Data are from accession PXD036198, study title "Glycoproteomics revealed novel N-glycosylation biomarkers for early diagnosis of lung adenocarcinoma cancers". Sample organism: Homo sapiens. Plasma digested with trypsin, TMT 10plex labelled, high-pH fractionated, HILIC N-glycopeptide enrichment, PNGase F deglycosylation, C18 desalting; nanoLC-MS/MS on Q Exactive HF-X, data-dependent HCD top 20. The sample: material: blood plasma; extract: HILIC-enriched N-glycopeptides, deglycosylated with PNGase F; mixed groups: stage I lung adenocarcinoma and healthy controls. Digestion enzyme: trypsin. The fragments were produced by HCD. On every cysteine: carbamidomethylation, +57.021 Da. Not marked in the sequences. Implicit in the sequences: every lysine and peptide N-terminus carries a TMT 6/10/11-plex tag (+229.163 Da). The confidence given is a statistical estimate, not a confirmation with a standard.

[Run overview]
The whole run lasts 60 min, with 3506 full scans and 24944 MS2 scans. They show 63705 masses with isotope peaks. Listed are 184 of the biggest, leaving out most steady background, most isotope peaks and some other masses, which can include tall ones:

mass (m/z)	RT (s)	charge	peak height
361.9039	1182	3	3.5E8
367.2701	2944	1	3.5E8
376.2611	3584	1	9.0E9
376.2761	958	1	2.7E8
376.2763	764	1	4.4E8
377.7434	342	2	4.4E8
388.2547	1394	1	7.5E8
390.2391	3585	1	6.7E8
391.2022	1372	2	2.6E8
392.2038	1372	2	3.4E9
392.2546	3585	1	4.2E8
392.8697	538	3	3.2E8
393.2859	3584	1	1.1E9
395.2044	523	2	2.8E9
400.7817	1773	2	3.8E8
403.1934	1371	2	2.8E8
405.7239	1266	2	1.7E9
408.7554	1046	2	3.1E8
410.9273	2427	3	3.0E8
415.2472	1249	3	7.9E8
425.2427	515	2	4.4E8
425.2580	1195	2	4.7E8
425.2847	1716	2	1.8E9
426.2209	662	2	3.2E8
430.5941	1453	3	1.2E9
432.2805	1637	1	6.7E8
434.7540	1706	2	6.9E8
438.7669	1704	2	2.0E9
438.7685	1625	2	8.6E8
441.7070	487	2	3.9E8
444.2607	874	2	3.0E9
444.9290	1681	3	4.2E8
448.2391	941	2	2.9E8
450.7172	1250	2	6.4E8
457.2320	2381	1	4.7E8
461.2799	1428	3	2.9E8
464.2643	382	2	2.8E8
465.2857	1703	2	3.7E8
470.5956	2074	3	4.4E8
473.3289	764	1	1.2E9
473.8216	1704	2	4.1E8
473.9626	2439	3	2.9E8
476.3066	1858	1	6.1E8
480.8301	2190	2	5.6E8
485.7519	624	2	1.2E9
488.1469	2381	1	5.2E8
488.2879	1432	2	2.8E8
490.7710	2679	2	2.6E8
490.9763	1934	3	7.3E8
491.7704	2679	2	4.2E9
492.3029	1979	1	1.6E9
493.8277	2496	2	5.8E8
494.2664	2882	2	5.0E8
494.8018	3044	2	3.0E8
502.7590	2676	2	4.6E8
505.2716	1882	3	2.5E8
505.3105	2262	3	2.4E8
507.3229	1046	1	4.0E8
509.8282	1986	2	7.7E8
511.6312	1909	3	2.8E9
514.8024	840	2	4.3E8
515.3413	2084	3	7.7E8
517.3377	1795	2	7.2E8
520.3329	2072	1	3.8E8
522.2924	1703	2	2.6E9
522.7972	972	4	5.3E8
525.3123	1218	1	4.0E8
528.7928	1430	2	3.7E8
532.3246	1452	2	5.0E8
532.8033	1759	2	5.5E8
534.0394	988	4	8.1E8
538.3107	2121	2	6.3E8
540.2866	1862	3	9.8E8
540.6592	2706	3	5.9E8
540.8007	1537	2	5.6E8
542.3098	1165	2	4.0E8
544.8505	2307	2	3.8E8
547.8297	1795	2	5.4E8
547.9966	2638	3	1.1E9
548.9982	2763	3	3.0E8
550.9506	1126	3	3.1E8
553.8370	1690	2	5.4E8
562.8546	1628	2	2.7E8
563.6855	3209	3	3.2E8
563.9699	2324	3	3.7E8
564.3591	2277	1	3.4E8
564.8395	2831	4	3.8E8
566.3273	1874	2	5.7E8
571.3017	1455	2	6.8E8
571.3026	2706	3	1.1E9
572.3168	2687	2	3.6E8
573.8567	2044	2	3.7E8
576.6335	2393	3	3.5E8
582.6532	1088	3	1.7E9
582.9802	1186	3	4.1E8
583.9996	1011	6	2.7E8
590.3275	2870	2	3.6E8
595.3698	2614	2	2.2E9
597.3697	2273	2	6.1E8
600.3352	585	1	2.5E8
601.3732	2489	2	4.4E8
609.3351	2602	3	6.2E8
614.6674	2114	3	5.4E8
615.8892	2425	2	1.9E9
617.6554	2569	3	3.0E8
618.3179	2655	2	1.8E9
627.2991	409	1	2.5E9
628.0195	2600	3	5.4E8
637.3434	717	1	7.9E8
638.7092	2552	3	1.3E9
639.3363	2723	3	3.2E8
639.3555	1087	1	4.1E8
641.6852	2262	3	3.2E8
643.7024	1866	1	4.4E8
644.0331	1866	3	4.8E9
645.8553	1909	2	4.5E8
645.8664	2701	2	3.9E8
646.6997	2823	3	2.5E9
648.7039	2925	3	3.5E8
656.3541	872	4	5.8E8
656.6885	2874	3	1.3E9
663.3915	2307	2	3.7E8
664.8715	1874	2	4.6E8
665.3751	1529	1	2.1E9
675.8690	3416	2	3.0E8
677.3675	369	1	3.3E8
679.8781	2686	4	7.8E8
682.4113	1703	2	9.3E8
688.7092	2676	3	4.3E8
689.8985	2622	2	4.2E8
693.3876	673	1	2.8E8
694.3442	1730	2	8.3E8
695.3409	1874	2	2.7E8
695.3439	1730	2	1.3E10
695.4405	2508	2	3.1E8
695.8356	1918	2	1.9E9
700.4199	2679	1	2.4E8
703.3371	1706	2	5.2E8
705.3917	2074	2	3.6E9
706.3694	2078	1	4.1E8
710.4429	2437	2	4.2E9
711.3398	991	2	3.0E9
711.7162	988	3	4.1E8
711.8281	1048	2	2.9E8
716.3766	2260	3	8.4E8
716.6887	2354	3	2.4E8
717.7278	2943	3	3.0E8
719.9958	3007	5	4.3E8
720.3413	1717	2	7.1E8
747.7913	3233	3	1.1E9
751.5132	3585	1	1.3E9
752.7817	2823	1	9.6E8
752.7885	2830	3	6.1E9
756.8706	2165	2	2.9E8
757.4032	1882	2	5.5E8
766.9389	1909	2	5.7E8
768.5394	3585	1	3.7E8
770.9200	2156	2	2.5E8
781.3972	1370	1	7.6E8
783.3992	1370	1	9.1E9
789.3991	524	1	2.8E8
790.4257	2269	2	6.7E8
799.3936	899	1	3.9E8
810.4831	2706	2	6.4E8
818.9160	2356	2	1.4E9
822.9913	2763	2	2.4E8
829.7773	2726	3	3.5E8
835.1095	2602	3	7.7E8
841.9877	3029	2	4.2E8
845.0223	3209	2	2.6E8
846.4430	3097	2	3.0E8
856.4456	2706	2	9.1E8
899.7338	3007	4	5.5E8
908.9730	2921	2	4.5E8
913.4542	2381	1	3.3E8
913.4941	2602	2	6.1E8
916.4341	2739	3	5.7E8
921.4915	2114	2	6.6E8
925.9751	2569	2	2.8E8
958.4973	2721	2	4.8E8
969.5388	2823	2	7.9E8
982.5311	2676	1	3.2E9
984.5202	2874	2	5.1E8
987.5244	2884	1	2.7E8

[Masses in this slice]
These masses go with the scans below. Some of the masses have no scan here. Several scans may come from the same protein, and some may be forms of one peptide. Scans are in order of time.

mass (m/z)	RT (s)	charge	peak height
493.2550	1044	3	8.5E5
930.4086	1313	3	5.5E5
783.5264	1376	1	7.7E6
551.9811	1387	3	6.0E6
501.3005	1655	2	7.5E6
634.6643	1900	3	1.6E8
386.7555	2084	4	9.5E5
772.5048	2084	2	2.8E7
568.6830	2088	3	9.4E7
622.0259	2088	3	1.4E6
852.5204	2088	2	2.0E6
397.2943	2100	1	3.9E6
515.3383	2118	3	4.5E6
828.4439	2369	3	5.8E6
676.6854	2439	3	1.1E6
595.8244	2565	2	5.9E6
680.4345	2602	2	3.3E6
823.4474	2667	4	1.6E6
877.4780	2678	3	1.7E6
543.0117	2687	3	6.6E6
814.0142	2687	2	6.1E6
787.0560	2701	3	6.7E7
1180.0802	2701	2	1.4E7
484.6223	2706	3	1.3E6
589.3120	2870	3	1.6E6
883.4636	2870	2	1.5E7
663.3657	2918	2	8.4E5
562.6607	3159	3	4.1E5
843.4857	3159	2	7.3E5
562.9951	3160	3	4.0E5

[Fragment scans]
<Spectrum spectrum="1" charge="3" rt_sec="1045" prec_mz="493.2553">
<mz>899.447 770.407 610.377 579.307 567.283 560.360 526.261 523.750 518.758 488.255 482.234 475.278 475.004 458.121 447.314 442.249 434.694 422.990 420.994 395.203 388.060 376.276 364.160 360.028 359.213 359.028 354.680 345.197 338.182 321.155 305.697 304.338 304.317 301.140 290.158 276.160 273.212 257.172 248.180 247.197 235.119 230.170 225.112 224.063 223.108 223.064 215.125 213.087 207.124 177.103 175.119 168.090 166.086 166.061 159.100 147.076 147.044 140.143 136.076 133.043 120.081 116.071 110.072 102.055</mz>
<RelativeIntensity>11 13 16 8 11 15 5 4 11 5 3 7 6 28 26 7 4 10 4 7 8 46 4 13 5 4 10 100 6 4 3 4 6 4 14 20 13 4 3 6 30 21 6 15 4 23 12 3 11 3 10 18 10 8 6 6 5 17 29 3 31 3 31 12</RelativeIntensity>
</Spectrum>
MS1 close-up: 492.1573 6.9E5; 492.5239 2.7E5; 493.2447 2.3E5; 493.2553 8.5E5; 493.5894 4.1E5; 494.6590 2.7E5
Peptide call: DPHECYAK
Est. probability: 99%
Ions assigned: 102.055 immonium E, 110.072 immonium H, 133.043 immonium C(cam), 136.076 immonium Y, 207.124 PH-CO internal, 230.170 tag ion, 235.119 PH internal, 290.158 b_3++, 345.197 b_1, 354.680 b_4++, 364.160 PHE internal, 376.276 y_1, 434.694 b_5++, 442.249 b_2, 447.314 y_2, 518.758 y_6++, 567.283 y_7++, 579.307 b_3, 610.377 y_3, 770.407 y_4, 899.447 y_5

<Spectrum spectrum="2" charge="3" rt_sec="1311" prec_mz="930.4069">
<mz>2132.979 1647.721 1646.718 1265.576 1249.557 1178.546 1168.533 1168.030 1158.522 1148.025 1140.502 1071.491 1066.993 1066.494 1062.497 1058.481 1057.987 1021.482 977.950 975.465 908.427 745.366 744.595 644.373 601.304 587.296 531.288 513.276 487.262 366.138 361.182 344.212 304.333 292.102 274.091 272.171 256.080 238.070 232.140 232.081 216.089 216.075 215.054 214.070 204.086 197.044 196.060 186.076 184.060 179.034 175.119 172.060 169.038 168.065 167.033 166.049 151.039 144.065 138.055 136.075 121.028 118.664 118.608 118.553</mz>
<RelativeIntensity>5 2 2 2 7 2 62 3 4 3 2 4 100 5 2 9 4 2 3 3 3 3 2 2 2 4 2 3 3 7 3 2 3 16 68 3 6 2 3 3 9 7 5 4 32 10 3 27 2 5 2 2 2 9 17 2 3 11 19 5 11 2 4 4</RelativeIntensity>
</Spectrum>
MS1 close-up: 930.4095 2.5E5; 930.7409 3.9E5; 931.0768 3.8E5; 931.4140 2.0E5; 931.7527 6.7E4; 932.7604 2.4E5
Peptide call: NNEGTYYSPNYNPQSR + O-linked sugar of composition HexNAc1Hex1NeuAc1 (+656.228 Da) (site open)
Est. probability: 90%
Ions assigned: 136.075 immonium Y, 138.055 oxonium HexNAc fragment, 144.065 oxonium HexNAc fragment, 168.065 oxonium HexNAc-2H2O, 175.119 y_1, 186.076 oxonium HexNAc-H2O, 204.086 oxonium HexNAc, 274.091 oxonium NeuAc-H2O, 292.102 oxonium NeuAc, 344.212 b_1, 366.138 oxonium HexHexNAc, 487.262 y_4, 587.296 b_3, 601.304 y_5, 745.366 b_5, 908.427 b_6, 975.465 y_8, 1062.497 y_9, 1066.993 Y0++, 1071.491 b_7, 1158.522 b_8, 1168.533 Y1++, 1646.718 b_12, 1647.721 b_12 isotope, 2132.979 Y0

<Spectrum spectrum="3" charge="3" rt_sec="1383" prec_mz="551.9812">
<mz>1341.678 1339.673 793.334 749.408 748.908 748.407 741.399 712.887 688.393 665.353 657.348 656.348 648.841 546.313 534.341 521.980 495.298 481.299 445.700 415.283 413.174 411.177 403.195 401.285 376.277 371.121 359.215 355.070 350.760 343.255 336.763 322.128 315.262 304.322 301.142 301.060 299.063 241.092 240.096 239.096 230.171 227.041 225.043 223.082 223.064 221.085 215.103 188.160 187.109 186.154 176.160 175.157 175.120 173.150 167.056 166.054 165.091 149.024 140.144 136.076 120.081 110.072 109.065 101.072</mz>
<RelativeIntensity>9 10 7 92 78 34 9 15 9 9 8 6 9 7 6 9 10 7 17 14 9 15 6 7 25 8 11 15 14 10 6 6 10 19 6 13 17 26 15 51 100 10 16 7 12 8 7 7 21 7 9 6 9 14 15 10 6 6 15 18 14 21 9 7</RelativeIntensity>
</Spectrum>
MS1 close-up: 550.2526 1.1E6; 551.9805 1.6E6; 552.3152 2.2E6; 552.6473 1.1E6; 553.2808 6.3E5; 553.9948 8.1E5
Peptide call: LKECCEK
Est. probability: 30%
Lower-ranked matches: IKECCEK 30%
Mass alone cannot separate the I and L versions.
Ions assigned (best match): 230.171 tag ion, 315.262 a_1, 343.255 b_1, 350.760 b_2++, 376.277 y_1, 415.283 b_3++, 495.298 b_4++, 656.348 y_6++, 665.353 y_3

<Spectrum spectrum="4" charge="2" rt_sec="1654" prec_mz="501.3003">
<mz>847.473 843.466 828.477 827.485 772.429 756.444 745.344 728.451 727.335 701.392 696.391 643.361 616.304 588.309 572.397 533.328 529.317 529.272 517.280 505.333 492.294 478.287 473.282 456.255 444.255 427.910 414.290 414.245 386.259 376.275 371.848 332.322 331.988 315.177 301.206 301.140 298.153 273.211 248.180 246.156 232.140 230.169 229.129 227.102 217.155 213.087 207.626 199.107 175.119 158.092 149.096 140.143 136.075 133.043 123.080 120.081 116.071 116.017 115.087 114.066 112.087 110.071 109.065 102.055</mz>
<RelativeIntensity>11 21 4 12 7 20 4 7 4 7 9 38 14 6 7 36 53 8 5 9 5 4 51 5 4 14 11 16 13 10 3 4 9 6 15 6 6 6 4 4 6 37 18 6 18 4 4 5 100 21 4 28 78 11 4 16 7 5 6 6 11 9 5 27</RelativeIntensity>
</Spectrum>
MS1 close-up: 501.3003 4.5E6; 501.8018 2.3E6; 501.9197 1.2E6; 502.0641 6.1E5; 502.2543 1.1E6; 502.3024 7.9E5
Peptide call: ALDNLAR
Est. probability: 99%
Ions assigned: 112.087 immonium R-NH3, 158.092 y_1-NH3, 175.119 y_1, 229.129 y_2-NH3, 230.169 tag ion, 246.156 y_2, 273.211 a_1, 301.206 b_1, 414.290 b_2, 456.255 y_4-NH3, 473.282 y_4, 492.294 prec-H2O++, 529.317 b_3, 588.309 y_5, 643.361 b_4, 701.392 y_6, 728.451 a_5, 756.444 b_5, 827.485 b_6

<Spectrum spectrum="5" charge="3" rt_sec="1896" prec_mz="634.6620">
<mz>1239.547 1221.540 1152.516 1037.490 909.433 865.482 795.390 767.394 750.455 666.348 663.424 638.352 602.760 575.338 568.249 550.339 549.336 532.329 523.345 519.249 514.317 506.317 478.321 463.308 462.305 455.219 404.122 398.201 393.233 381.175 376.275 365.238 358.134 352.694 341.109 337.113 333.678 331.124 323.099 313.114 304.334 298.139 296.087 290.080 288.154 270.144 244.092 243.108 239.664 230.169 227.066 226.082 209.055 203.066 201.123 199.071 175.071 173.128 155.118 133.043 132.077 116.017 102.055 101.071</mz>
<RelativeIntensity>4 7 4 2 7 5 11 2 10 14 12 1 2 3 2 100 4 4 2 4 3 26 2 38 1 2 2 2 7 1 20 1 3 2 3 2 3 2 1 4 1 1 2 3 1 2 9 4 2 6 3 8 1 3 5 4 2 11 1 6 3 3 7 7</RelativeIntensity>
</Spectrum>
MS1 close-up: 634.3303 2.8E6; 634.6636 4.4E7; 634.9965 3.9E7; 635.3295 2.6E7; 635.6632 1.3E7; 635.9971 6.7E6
Peptide call: YICENQDSISSK
Est. probability: 99%
Ions assigned: 101.071 immonium Q, 102.055 immonium E, 133.043 immonium C(cam), 173.128 SI-CO internal, 175.071 SS internal, 201.123 SI internal, 203.066 DS internal, 226.082 EN-H2O internal, 230.169 tag ion, 243.108 NQ internal, 244.092 EN internal, 270.144 SIS-H2O internal, 288.154 SIS internal, 290.080 CE internal, 313.114 QDS-H2O internal, 331.124 QDS internal, 358.134 NQD internal, 365.238 a_1, 376.275 y_1, 393.233 b_1, 404.122 CEN internal, 463.308 y_2, 478.321 a_2, 506.317 b_2, 532.329 y_3-H2O, 550.339 y_3, 638.352 a_3, 663.424 y_4, 666.348 b_3, 750.455 y_5, 767.394 a_4, 795.390 b_4, 865.482 y_6, 909.433 b_5, 1037.490 b_6, 1152.516 b_7, 1221.540 b_8-H2O, 1239.547 b_8

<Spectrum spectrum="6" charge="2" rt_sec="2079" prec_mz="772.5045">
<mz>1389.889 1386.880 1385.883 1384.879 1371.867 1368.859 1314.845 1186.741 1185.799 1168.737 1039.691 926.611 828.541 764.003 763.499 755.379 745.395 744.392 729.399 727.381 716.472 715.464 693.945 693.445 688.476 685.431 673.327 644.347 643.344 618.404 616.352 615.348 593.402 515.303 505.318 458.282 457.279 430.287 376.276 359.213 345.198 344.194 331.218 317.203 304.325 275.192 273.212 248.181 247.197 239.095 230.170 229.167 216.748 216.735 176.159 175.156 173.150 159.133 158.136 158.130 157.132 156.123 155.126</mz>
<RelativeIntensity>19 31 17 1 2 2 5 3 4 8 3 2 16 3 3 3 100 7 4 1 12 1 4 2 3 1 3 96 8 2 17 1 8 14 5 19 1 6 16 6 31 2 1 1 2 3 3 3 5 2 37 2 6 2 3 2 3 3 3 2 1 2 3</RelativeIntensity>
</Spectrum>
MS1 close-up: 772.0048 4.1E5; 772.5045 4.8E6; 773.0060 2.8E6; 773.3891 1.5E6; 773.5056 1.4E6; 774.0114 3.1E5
Peptide call: EKPLLEK
Est. probability: 95%
Ions assigned: 230.170 tag ion, 331.218 a_1, 359.213 b_1, 376.276 y_1, 505.318 y_2, 593.402 y_6++, 618.404 y_3, 688.476 a_2, 716.472 b_2, 763.499 prec-H2O++, 764.003 prec-H2O++ isotope, 828.541 y_5, 926.611 b_4, 1039.691 b_5, 1168.737 b_6, 1185.799 y_6

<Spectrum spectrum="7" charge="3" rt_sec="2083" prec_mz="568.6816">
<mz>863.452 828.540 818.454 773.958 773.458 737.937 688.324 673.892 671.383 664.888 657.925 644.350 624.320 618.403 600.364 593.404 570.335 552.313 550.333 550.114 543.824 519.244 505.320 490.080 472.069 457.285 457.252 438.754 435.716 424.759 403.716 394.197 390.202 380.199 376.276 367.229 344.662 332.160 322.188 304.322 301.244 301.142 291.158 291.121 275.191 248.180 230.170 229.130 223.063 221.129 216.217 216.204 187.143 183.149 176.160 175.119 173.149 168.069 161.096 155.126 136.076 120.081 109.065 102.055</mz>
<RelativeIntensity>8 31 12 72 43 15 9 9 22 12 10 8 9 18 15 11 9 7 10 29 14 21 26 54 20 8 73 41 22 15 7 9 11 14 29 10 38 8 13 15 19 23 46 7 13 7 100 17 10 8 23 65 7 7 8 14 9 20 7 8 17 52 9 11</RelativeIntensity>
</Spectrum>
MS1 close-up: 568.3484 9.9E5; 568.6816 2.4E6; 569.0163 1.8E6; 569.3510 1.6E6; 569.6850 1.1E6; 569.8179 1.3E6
Relative to scan 6, the neutral mass is about 160.03 Da heavier. Recurring here: scan 6's y_1, y_2, y_3, y_5 and y_6++. Moved by the same mass: scan 6's b_1 to 519.244 (b_2 here).
Peptide call: CEKPLLEK
Est. probability: 99%
Ions assigned: 102.055 immonium E, 230.170 tag ion, 376.276 y_1, 390.202 b_1, 438.754 b_3++, 505.320 y_2, 519.244 b_2, 543.824 b_5++, 593.404 y_6++, 600.364 b_6++, 618.403 y_3, 657.925 y_7++, 664.888 b_7++, 828.540 y_5

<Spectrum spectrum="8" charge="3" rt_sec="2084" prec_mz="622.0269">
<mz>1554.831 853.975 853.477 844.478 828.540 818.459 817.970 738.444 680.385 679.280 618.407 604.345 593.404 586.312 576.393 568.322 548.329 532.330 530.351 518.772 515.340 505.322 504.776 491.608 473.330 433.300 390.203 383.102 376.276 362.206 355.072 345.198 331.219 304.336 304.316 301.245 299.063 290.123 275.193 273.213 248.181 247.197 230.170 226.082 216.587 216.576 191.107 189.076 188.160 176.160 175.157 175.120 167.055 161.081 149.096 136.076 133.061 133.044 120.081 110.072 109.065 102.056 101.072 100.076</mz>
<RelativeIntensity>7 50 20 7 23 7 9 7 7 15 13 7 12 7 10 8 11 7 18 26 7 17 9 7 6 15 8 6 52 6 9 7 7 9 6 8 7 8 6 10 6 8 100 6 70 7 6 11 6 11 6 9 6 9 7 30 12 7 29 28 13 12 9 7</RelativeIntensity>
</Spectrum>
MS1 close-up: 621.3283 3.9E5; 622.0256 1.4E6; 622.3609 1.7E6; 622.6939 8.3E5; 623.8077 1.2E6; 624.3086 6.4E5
Compared with scan 7, this peptide measures about 160.04 Da heavier. The two peak together, so the shorter may have broken off the longer in the ion source. The peaks in common include that scan's b_1, y_1, y_2, y_3, y_5 and y_6++. Moved by the same mass, divided by the ion's charge: scan 7's b_2 to 679.280 (b_3 here), b_3++ to 518.772 (b_4++ here), b_6++ to 680.385 (b_7++ here).
Peptide call: CCEKPLLEK
Est. probability: 99%
Ions assigned: 102.056 immonium E, 133.044 immonium C(cam), 230.170 tag ion, 362.206 a_1, 376.276 y_1, 390.203 b_1, 505.322 y_2, 518.772 b_4++, 593.404 y_6++, 618.407 y_3, 679.280 b_3, 680.385 b_7++, 828.540 y_5

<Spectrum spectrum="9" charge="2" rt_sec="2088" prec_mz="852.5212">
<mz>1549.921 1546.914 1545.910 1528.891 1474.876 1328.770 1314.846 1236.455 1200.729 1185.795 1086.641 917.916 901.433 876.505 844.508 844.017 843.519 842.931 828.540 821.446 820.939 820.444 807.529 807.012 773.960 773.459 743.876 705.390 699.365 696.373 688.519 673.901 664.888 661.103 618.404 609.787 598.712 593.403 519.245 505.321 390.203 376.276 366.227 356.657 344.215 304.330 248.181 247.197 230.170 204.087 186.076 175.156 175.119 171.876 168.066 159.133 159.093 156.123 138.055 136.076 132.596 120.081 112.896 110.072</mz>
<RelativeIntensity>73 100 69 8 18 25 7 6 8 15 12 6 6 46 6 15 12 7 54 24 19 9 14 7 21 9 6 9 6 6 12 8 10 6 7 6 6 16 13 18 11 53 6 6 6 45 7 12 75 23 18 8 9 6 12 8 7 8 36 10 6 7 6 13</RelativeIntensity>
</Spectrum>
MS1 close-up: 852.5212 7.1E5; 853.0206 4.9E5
The same neutral mass as scan 7, at another charge and at about the same time. The peaks in common include that scan's b_1, b_2, b_7++, y_1, y_2, y_3, y_5 and y_6++.
Peptide call: CEKPLLEK
Est. probability: 98%
Ions assigned: 230.170 tag ion, 376.276 y_1, 390.203 b_1, 505.321 y_2, 519.245 b_2, 593.403 y_6++, 618.404 y_3, 664.888 b_7++, 828.540 y_5, 843.519 prec-H2O++, 844.017 prec-NH3++, 876.505 b_3, 1086.641 b_5, 1185.795 y_6, 1314.846 y_7, 1328.770 b_7

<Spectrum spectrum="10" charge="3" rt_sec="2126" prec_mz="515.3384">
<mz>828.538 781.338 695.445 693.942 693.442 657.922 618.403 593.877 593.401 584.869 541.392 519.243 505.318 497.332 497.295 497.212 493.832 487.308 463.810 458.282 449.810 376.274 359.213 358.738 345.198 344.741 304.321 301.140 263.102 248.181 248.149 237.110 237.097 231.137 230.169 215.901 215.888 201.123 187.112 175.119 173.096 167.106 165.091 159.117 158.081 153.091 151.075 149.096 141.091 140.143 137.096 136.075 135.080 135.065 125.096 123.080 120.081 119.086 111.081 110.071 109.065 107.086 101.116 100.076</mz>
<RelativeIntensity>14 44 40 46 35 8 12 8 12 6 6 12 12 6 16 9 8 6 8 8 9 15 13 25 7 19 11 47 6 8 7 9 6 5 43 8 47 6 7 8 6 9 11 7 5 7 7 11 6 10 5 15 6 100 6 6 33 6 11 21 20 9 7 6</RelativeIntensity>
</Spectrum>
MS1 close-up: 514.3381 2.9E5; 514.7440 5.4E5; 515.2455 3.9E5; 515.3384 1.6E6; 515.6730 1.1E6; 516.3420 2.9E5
The same neutral mass as scan 6, at another charge. Shared peaks include scan 6's b_1, y_1, y_2, y_3, y_5 and y_6++.
Peptide call: EKPLLEK
Est. probability: 70%
Ions assigned: 230.169 tag ion, 358.738 b_2++, 359.213 b_1, 376.274 y_1, 463.810 b_4++, 487.308 y_2-H2O, 505.318 y_2, 584.869 b_6++, 593.401 y_6++, 618.403 y_3, 828.538 y_5

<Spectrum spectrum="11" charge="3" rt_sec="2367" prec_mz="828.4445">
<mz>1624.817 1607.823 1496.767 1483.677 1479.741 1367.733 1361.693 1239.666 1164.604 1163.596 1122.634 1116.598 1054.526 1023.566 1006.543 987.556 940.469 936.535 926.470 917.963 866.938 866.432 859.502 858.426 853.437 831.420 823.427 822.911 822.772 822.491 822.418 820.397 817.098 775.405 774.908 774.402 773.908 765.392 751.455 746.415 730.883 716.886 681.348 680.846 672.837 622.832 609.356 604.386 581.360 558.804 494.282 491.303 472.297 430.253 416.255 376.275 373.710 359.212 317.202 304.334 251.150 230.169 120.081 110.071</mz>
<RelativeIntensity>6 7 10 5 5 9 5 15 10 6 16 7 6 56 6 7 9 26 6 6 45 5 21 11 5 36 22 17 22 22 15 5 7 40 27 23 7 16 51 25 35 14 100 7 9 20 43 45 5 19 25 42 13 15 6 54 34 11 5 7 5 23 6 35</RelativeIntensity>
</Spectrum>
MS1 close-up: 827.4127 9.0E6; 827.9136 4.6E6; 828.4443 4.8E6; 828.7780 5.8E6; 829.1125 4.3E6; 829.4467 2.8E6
Peptide call: ELHHLQEQN[Deamidated]VSNAFLDK via the M+2 peak
Est. probability: 75%
Lower-ranked matches: ELHHLQEQNVSNAFLDK via the M+3 peak 15%
Either deamidation, or the instrument picked a heavier isotope.
Ions assigned (best match): 110.071 immonium H, 120.081 immonium F, 230.169 tag ion, 251.150 LH internal, 359.212 b_1, 373.710 b_4++, 376.275 y_1, 430.253 b_5++, 472.297 b_2, 491.303 y_2, 494.282 b_6++, 558.804 b_7++, 581.360 a_3, 604.386 y_3, 609.356 b_3, 622.832 b_8++, 746.415 b_4, 751.455 y_4, 822.491 y_5, 859.502 b_5, 936.535 y_6, 987.556 b_6, 1006.543 y_7-NH3, 1023.566 y_7, 1116.598 b_7, 1122.634 y_8

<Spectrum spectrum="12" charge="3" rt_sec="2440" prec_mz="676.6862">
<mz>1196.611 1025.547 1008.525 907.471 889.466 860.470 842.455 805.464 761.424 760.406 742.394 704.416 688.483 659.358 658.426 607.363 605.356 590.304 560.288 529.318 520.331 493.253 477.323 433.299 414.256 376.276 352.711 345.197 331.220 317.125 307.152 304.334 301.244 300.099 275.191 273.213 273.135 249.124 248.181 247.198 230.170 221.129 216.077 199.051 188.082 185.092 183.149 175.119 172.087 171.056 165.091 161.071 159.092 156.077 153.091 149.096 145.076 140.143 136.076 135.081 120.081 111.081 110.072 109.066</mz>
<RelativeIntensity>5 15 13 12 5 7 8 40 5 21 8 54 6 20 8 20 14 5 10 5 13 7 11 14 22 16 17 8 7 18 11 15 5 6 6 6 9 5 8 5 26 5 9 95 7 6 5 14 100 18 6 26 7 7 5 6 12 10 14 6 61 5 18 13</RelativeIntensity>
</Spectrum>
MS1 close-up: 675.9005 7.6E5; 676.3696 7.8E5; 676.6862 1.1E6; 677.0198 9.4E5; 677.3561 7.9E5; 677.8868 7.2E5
Peptide call: DVFLGM[Oxidation]FLYEYARR via the M+3 peak
Est. probability: 35%
Ions assigned: 120.081 immonium F, 136.076 immonium Y, 175.119 y_1, 230.170 tag ion, 331.220 y_2, 345.197 b_1, 704.416 b_4

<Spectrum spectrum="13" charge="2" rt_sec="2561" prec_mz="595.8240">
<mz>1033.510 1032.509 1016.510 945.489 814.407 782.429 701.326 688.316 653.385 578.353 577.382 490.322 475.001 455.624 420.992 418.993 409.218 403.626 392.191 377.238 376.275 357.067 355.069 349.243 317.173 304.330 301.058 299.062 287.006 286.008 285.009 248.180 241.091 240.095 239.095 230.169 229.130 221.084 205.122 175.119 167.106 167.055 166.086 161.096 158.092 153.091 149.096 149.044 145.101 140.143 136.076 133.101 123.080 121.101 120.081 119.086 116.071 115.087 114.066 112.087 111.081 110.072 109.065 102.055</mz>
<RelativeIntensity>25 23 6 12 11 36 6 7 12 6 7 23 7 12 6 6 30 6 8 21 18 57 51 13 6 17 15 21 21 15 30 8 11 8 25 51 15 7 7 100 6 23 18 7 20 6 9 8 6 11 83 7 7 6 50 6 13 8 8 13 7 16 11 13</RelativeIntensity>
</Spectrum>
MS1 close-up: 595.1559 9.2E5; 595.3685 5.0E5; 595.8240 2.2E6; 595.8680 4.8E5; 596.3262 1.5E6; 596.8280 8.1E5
Peptide call: FLYEYAR
Est. probability: 99%
Ions assigned: 102.055 immonium E, 112.087 immonium R-NH3, 120.081 immonium F, 136.076 immonium Y, 158.092 y_1-NH3, 175.119 y_1, 229.130 y_2-NH3, 230.169 tag ion, 349.243 a_1, 377.238 b_1, 392.191 y_3-NH3, 409.218 y_3, 490.322 b_2, 653.385 b_3, 701.326 y_5, 782.429 b_4, 814.407 y_6, 945.489 b_5

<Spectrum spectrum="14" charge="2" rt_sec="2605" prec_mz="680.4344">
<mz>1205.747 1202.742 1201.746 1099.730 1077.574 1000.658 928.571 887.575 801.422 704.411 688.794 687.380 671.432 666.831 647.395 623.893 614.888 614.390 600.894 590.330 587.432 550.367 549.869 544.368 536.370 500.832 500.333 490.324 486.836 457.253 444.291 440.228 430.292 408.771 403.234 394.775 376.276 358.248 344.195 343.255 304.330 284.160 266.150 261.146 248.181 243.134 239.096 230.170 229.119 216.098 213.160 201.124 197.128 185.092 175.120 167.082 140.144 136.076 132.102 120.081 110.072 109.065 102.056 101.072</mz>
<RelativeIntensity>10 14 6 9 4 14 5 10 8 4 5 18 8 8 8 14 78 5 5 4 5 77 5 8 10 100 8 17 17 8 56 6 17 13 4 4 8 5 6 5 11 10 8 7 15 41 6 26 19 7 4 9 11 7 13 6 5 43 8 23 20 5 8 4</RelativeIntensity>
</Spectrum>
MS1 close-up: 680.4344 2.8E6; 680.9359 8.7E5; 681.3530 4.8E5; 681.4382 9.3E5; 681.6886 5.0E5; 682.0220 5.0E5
Peptide call: KQTALVEL
Est. probability: 95%
Ions assigned: 101.072 immonium Q, 102.056 immonium E, 132.102 y_1, 201.124 VE-CO internal, 213.160 LV internal, 229.119 VE internal, 230.170 tag ion, 243.134 y_2-H2O, 261.146 y_2, 444.291 b_4++, 500.832 b_5++, 550.367 b_6++, 587.432 b_1, 614.888 b_7++, 671.432 prec-H2O++, 887.575 b_4, 1000.658 b_5, 1099.730 b_6

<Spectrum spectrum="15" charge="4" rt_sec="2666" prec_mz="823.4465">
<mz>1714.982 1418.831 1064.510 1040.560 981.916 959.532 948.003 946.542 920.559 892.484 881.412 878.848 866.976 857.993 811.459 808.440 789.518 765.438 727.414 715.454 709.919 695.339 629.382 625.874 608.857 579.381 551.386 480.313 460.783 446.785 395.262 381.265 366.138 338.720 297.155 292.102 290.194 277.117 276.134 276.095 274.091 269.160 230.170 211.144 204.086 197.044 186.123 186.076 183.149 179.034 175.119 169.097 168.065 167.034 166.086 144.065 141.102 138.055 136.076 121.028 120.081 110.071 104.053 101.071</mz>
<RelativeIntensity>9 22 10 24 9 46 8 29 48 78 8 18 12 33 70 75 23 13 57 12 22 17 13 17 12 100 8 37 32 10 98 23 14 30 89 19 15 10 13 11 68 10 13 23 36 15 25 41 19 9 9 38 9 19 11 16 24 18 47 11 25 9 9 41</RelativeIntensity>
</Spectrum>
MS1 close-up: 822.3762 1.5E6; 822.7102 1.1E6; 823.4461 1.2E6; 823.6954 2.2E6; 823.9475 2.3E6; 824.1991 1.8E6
Peptide call: LHVPLMPAQPAPPKPQPTTR plus O-linked sugar of composition HexNAc1Hex1NeuAc1 (+656.228 Da), site not determined
Est. probability: 90%
Ions assigned: 101.071 immonium Q, 104.053 immonium M, 110.071 immonium H, 138.055 oxonium HexNAc fragment, 141.102 PA-CO internal, 144.065 oxonium HexNAc fragment, 168.065 oxonium HexNAc-2H2O, 169.097 PA internal, 175.119 y_1, 183.149 PL-CO internal, 186.076 oxonium HexNAc-H2O, 204.086 oxonium HexNAc, 211.144 PL internal, 230.170 tag ion, 274.091 oxonium NeuAc-H2O, 290.194 b_3++, 292.102 oxonium NeuAc, 297.155 PAQ internal, 338.720 b_4++, 366.138 oxonium HexHexNAc, 395.262 b_5++, 460.783 b_6++, 480.313 b_2, 551.386 a_3, 579.381 b_3, 608.857 b_9++, 625.874 y_9++, 709.919 y_11++, 765.438 y_12-NH3++, 789.518 b_5, 857.993 y_14++, 878.848 Y0+++, 920.559 b_6, 946.542 Y1+++, 1418.831 y_11, 1714.982 y_14

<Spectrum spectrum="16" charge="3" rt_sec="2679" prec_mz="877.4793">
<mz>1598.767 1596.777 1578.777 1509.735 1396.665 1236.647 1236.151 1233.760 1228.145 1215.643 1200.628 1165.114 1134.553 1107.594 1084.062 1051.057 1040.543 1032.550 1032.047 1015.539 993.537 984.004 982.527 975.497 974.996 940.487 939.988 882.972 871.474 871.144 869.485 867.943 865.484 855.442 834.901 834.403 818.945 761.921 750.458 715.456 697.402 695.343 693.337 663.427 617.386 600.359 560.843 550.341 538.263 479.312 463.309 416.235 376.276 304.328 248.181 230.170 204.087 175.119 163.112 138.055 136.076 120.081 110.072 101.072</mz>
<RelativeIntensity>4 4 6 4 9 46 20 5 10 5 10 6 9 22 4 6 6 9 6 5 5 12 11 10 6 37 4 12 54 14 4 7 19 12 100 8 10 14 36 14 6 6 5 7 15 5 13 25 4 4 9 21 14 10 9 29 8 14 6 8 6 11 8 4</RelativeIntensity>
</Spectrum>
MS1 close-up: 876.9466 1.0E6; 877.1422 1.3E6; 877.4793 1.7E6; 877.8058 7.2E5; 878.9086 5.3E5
Peptide call: ADLAKYICENQDSISSK via the M+1 peak
Est. probability: 99%
Ions assigned: 101.072 immonium Q, 136.076 immonium Y, 230.170 tag ion, 376.276 y_1, 416.235 b_2, 463.309 y_2, 479.312 b_5++, 550.341 y_3, 560.843 b_6++, 600.359 b_4, 617.386 b_7++, 663.427 y_4, 697.402 b_8++, 750.458 y_5, 761.921 b_9++, 818.945 b_10++, 865.484 y_6, 871.144 prec-H2O+++, 871.474 prec-NH3+++, 882.972 b_11++, 940.487 b_12++, 974.996 b_13-H2O++, 975.497 b_13-NH3++, 984.004 b_13++, 993.537 y_7, 1015.539 y_13++, 1040.543 b_14++, 1051.057 y_14++, 1084.062 b_15++, 1107.594 y_8, 1165.114 y_16++, 1233.760 b_7, 1396.665 y_10, 1509.735 y_11

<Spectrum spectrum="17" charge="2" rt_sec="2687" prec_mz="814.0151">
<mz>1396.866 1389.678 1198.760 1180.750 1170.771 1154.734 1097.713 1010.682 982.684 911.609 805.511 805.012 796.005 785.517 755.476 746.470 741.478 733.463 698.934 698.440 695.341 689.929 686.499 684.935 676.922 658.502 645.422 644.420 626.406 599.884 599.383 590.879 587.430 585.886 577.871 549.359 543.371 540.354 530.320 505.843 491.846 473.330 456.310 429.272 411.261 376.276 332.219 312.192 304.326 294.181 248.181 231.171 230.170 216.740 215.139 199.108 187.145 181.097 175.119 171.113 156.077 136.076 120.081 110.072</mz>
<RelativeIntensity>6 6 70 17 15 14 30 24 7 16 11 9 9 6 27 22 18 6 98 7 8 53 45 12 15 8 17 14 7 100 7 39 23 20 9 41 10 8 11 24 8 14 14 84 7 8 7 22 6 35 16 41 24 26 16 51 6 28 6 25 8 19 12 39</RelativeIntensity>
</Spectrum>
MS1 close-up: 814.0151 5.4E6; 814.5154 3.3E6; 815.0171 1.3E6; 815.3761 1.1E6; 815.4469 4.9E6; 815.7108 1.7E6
Peptide call: KVPQVSTPTLV
Est. probability: 99%
Ions assigned: 171.113 TP-CO internal, 181.097 TP-H2O internal, 187.145 TL-CO internal, 199.108 TP internal, 215.139 TL internal, 230.170 tag ion, 231.171 y_2, 294.181 PTL-H2O internal, 312.192 PTL internal, 332.219 y_3, 411.261 y_4-H2O, 429.272 y_4, 505.843 b_5++, 530.320 y_5, 540.354 b_6-H2O++, 549.359 b_6++, 587.430 b_1, 590.879 b_7-H2O++, 599.884 b_7++, 658.502 a_2, 686.499 b_2, 689.929 b_9-H2O++, 698.934 b_9++, 746.470 b_10-H2O++, 755.476 b_10++, 805.012 prec-H2O++, 805.511 prec-H2O++ isotope, 911.609 b_4, 982.684 a_5, 1010.682 b_5, 1097.713 b_6, 1170.771 a_7, 1180.750 b_7-H2O, 1198.760 b_7, 1396.866 b_9

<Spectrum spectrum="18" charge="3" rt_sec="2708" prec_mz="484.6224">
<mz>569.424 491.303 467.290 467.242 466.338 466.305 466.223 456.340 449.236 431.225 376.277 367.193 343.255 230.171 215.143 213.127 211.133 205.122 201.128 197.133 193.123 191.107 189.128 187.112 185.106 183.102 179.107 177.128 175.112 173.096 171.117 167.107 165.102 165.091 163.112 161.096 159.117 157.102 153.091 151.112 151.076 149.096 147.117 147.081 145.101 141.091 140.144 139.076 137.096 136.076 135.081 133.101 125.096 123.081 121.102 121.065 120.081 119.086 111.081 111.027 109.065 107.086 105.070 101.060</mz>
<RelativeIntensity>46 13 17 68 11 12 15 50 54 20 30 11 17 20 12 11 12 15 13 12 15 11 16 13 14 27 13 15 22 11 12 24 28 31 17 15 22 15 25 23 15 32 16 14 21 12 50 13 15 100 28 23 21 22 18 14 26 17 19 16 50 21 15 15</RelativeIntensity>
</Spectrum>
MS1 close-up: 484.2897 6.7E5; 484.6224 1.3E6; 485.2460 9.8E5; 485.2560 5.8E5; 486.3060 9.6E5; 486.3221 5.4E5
Peptide call: LLIYDNN[Deamidated]K
Est. probability: 50%
Ions assigned: 136.076 immonium Y, 230.171 tag ion, 343.255 b_1, 376.277 y_1, 456.340 b_2, 491.303 y_2, 569.424 b_3

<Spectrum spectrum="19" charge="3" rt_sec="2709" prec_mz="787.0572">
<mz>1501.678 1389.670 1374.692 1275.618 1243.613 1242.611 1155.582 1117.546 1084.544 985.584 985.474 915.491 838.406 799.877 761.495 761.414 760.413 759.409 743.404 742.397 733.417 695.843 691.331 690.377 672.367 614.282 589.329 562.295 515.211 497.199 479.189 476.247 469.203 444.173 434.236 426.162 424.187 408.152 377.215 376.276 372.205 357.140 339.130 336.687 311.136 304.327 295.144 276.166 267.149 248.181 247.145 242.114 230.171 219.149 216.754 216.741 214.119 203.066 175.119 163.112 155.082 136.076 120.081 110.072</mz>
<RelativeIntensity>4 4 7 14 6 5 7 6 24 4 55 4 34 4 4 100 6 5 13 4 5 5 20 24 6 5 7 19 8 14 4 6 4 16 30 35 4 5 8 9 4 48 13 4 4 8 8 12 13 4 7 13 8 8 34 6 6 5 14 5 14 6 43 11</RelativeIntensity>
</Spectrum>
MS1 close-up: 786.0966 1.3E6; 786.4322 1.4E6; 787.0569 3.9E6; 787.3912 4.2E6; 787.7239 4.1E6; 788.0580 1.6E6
Peptide call: EN[Deamidated]LTAPGSDSAVFFEQGTTR via the M+2 peak
Est. probability: 90%
Ions assigned: 120.081 immonium F, 175.119 y_1, 230.171 tag ion, 242.114 PGS internal, 276.166 y_2, 357.140 PGSD internal, 377.215 y_3, 424.187 FFE internal, 434.236 y_4, 444.173 PGSDS internal, 515.211 PGSDSA internal, 562.295 y_5, 691.331 y_6, 759.409 b_5, 760.413 b_5 isotope, 761.414 b_5 2nd isotope, 799.877 y_15++, 838.406 y_7, 985.474 y_8, 1084.544 y_9, 1155.582 y_10, 1242.611 y_11, 1243.613 y_11 isotope

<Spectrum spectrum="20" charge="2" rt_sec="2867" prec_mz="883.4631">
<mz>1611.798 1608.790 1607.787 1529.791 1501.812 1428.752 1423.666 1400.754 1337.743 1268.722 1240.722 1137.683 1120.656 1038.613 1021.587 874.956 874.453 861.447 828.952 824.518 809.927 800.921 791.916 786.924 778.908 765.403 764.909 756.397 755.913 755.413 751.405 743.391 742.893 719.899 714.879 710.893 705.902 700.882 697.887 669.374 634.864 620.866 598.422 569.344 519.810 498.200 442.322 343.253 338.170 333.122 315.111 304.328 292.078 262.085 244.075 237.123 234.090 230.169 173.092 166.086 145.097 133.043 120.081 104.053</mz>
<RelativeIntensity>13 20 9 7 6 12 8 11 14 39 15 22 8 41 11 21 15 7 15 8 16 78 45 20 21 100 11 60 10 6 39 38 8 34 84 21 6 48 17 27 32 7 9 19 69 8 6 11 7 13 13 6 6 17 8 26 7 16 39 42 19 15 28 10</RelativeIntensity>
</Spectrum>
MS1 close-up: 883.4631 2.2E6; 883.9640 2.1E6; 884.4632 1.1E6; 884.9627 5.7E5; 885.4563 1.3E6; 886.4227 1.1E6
Peptide call: LVRPEVDVMCTAF
Est. probability: 99%
Ions assigned: 104.053 immonium M, 120.081 immonium F, 133.043 immonium C(cam), 145.097 TA-CO internal, 166.086 y_1, 173.092 TA internal, 230.169 tag ion, 234.090 CT-CO internal, 237.123 y_2, 244.075 CT-H2O internal, 262.085 CT internal, 292.078 MC internal, 315.111 CTA-H2O internal, 333.122 CTA internal, 338.170 y_3, 343.253 b_1, 442.322 b_2, 498.200 y_4, 519.810 b_7++, 569.344 b_8++, 598.422 b_3, 634.864 b_9++, 714.879 b_10++, 756.397 b_11-H2O++, 765.403 b_11++, 791.916 b_12-H2O++, 800.921 b_12++, 824.518 b_5, 874.453 prec-H2O++, 874.956 prec-H2O++ isotope, 1021.587 b_7-NH3, 1038.613 b_7, 1120.656 b_8-NH3, 1137.683 b_8, 1240.722 a_9, 1268.722 b_9, 1400.754 a_10, 1423.666 y_12, 1428.752 b_10, 1501.812 a_11, 1529.791 b_11

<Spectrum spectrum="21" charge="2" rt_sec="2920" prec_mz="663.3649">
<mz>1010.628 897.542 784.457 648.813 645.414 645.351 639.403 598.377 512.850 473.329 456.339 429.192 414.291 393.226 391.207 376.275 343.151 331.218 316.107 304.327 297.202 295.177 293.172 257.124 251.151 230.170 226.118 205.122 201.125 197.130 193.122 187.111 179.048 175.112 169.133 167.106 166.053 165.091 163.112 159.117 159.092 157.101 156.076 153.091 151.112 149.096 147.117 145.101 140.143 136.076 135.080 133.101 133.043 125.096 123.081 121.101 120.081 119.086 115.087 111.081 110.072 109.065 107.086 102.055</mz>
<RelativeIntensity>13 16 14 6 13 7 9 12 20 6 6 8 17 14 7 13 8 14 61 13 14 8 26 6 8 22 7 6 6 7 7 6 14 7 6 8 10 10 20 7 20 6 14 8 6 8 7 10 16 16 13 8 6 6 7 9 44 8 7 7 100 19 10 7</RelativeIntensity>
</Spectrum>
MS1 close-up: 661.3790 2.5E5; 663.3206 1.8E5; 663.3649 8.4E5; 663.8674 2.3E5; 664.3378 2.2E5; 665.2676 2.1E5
Peptide call: TPGIWLLHC
Est. probability: 99%
Ions assigned: 110.072 immonium H, 133.043 immonium C(cam), 159.092 immonium W, 179.048 y_1, 230.170 tag ion, 316.107 y_2, 331.218 b_1, 429.192 y_3, 598.377 b_4, 784.457 b_5, 897.542 b_6, 1010.628 b_7

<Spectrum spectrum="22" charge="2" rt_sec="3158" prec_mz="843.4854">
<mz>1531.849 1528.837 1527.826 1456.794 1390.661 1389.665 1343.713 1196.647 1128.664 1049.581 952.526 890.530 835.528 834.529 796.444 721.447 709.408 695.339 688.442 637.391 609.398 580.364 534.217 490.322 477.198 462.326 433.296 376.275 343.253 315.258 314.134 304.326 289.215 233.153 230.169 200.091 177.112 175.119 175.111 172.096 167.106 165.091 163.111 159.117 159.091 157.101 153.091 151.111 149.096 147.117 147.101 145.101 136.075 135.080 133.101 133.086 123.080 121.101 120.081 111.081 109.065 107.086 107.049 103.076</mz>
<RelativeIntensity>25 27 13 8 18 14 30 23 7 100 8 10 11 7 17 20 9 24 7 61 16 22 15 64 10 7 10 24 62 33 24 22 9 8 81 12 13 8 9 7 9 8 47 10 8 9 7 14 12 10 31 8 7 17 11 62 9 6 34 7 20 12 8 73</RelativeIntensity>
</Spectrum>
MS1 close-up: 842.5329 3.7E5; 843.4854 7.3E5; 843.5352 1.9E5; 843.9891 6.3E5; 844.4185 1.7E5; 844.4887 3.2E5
Peptide call: IFFPGVSEFGK
Est. probability: 99%
Ions assigned: 120.081 immonium F, 230.169 tag ion, 315.258 a_1, 343.253 b_1, 376.275 y_1, 433.296 y_2, 462.326 a_2, 490.322 b_2, 580.364 y_3, 609.398 a_3, 637.391 b_3, 709.408 y_4, 796.444 y_5, 890.530 b_6, 952.526 y_7, 1049.581 y_8, 1196.647 y_9, 1343.713 y_10

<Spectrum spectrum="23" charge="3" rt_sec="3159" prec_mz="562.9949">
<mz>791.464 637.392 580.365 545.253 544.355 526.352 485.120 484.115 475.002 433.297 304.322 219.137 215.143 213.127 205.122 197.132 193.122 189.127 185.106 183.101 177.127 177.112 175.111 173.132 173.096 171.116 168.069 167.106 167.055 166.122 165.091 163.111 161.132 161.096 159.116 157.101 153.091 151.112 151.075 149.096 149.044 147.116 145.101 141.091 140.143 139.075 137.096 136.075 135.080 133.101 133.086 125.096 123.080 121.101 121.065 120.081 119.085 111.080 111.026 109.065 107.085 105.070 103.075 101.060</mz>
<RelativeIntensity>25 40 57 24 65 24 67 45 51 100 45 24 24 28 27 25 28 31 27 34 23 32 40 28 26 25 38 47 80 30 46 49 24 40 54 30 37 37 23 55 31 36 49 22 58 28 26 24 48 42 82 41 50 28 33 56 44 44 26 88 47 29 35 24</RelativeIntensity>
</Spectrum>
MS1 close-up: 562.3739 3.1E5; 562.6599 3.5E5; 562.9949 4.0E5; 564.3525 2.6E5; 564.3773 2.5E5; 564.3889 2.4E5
Peptide call: IFFPGVSEFGK via the M+1 peak
Est. probability: 40%
Ions assigned: 120.081 immonium F, 433.297 y_2, 580.365 y_3, 637.392 b_3, 791.464 b_5

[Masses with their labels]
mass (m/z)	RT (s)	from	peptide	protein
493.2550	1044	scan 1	DPHECYAK	ALB
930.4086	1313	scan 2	NNEGTYYSPNYNPQSR and O-linked sugar of composition HexNAc1Hex1NeuAc1 (+656.228 Da), position not fixed by the fragments	CP
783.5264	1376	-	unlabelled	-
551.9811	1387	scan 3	LKECCEK (only a guess)	ALB (or a close relative), if the peptide is right
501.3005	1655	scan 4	ALDNLAR	APOL1
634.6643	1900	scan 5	YICENQDSISSK	ALB
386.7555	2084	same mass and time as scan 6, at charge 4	EKPLLEK	ALB
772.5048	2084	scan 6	EKPLLEK	ALB
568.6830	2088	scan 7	CEKPLLEK	ALB
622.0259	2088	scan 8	CCEKPLLEK	ALB
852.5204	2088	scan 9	CEKPLLEK	ALB
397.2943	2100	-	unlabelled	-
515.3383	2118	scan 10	EKPLLEK (uncertain)	ALB, if the peptide is right
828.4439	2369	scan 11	ELHHLQEQN[Deamidated]VSNAFLDK via the M+2 peak (uncertain)	CP
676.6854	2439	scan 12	DVFLGM[Oxidation]FLYEYARR via the M+3 peak (only a guess)	ALB, if the peptide is right
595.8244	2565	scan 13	FLYEYAR	ALB
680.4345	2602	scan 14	KQTALVEL	ALB
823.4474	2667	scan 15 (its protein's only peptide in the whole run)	LHVPLMPAQPAPPKPQPTTR with O-linked sugar of composition HexNAc1Hex1NeuAc1 (+656.228 Da); the site is not settled	F12 (rests on one peptide)
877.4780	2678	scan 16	ADLAKYICENQDSISSK via the M+1 peak	ALB
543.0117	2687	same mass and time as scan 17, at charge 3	KVPQVSTPTLV	ALB
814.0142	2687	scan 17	KVPQVSTPTLV	ALB
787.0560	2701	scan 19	EN[Deamidated]LTAPGSDSAVFFEQGTTR via the M+2 peak	CP
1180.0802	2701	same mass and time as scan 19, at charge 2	EN[Deamidated]LTAPGSDSAVFFEQGTTR via the M+2 peak	CP
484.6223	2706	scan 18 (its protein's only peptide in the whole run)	LLIYDNN[Deamidated]K (only a guess)	IGLV1-51, if the peptide is right (rests on one peptide)
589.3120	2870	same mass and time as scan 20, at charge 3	LVRPEVDVMCTAF	ALB
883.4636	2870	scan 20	LVRPEVDVMCTAF	ALB
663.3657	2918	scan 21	TPGIWLLHC	CP
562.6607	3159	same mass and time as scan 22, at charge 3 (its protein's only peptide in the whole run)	IFFPGVSEFGK	BCHE (rests on one peptide)
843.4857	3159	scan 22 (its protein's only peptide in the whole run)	IFFPGVSEFGK	BCHE (rests on one peptide)
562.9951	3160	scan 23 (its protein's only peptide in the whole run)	IFFPGVSEFGK via the M+1 peak (only a guess)	BCHE, if the peptide is right (rests on one peptide)

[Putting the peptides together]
- Scans 1, 5, 6, 7, 8, 9, 13, 14, 16, 17 and 20: 10 peptides of Albumin (ALB, P02768). These scans cover residues 139-151, 282-298, 302-310, 354-360, 389-396, 438-448 and 549-556 of its 609 residues. Scans 3, 10 and 12 may belong here too.
- Scans 2, 11, 19 and 21: 4 peptides of Ceruloplasmin (CP, P00450). These scans cover residues 396-415, 485-500, 754-770 and 1032-1040 of its 1065 residues.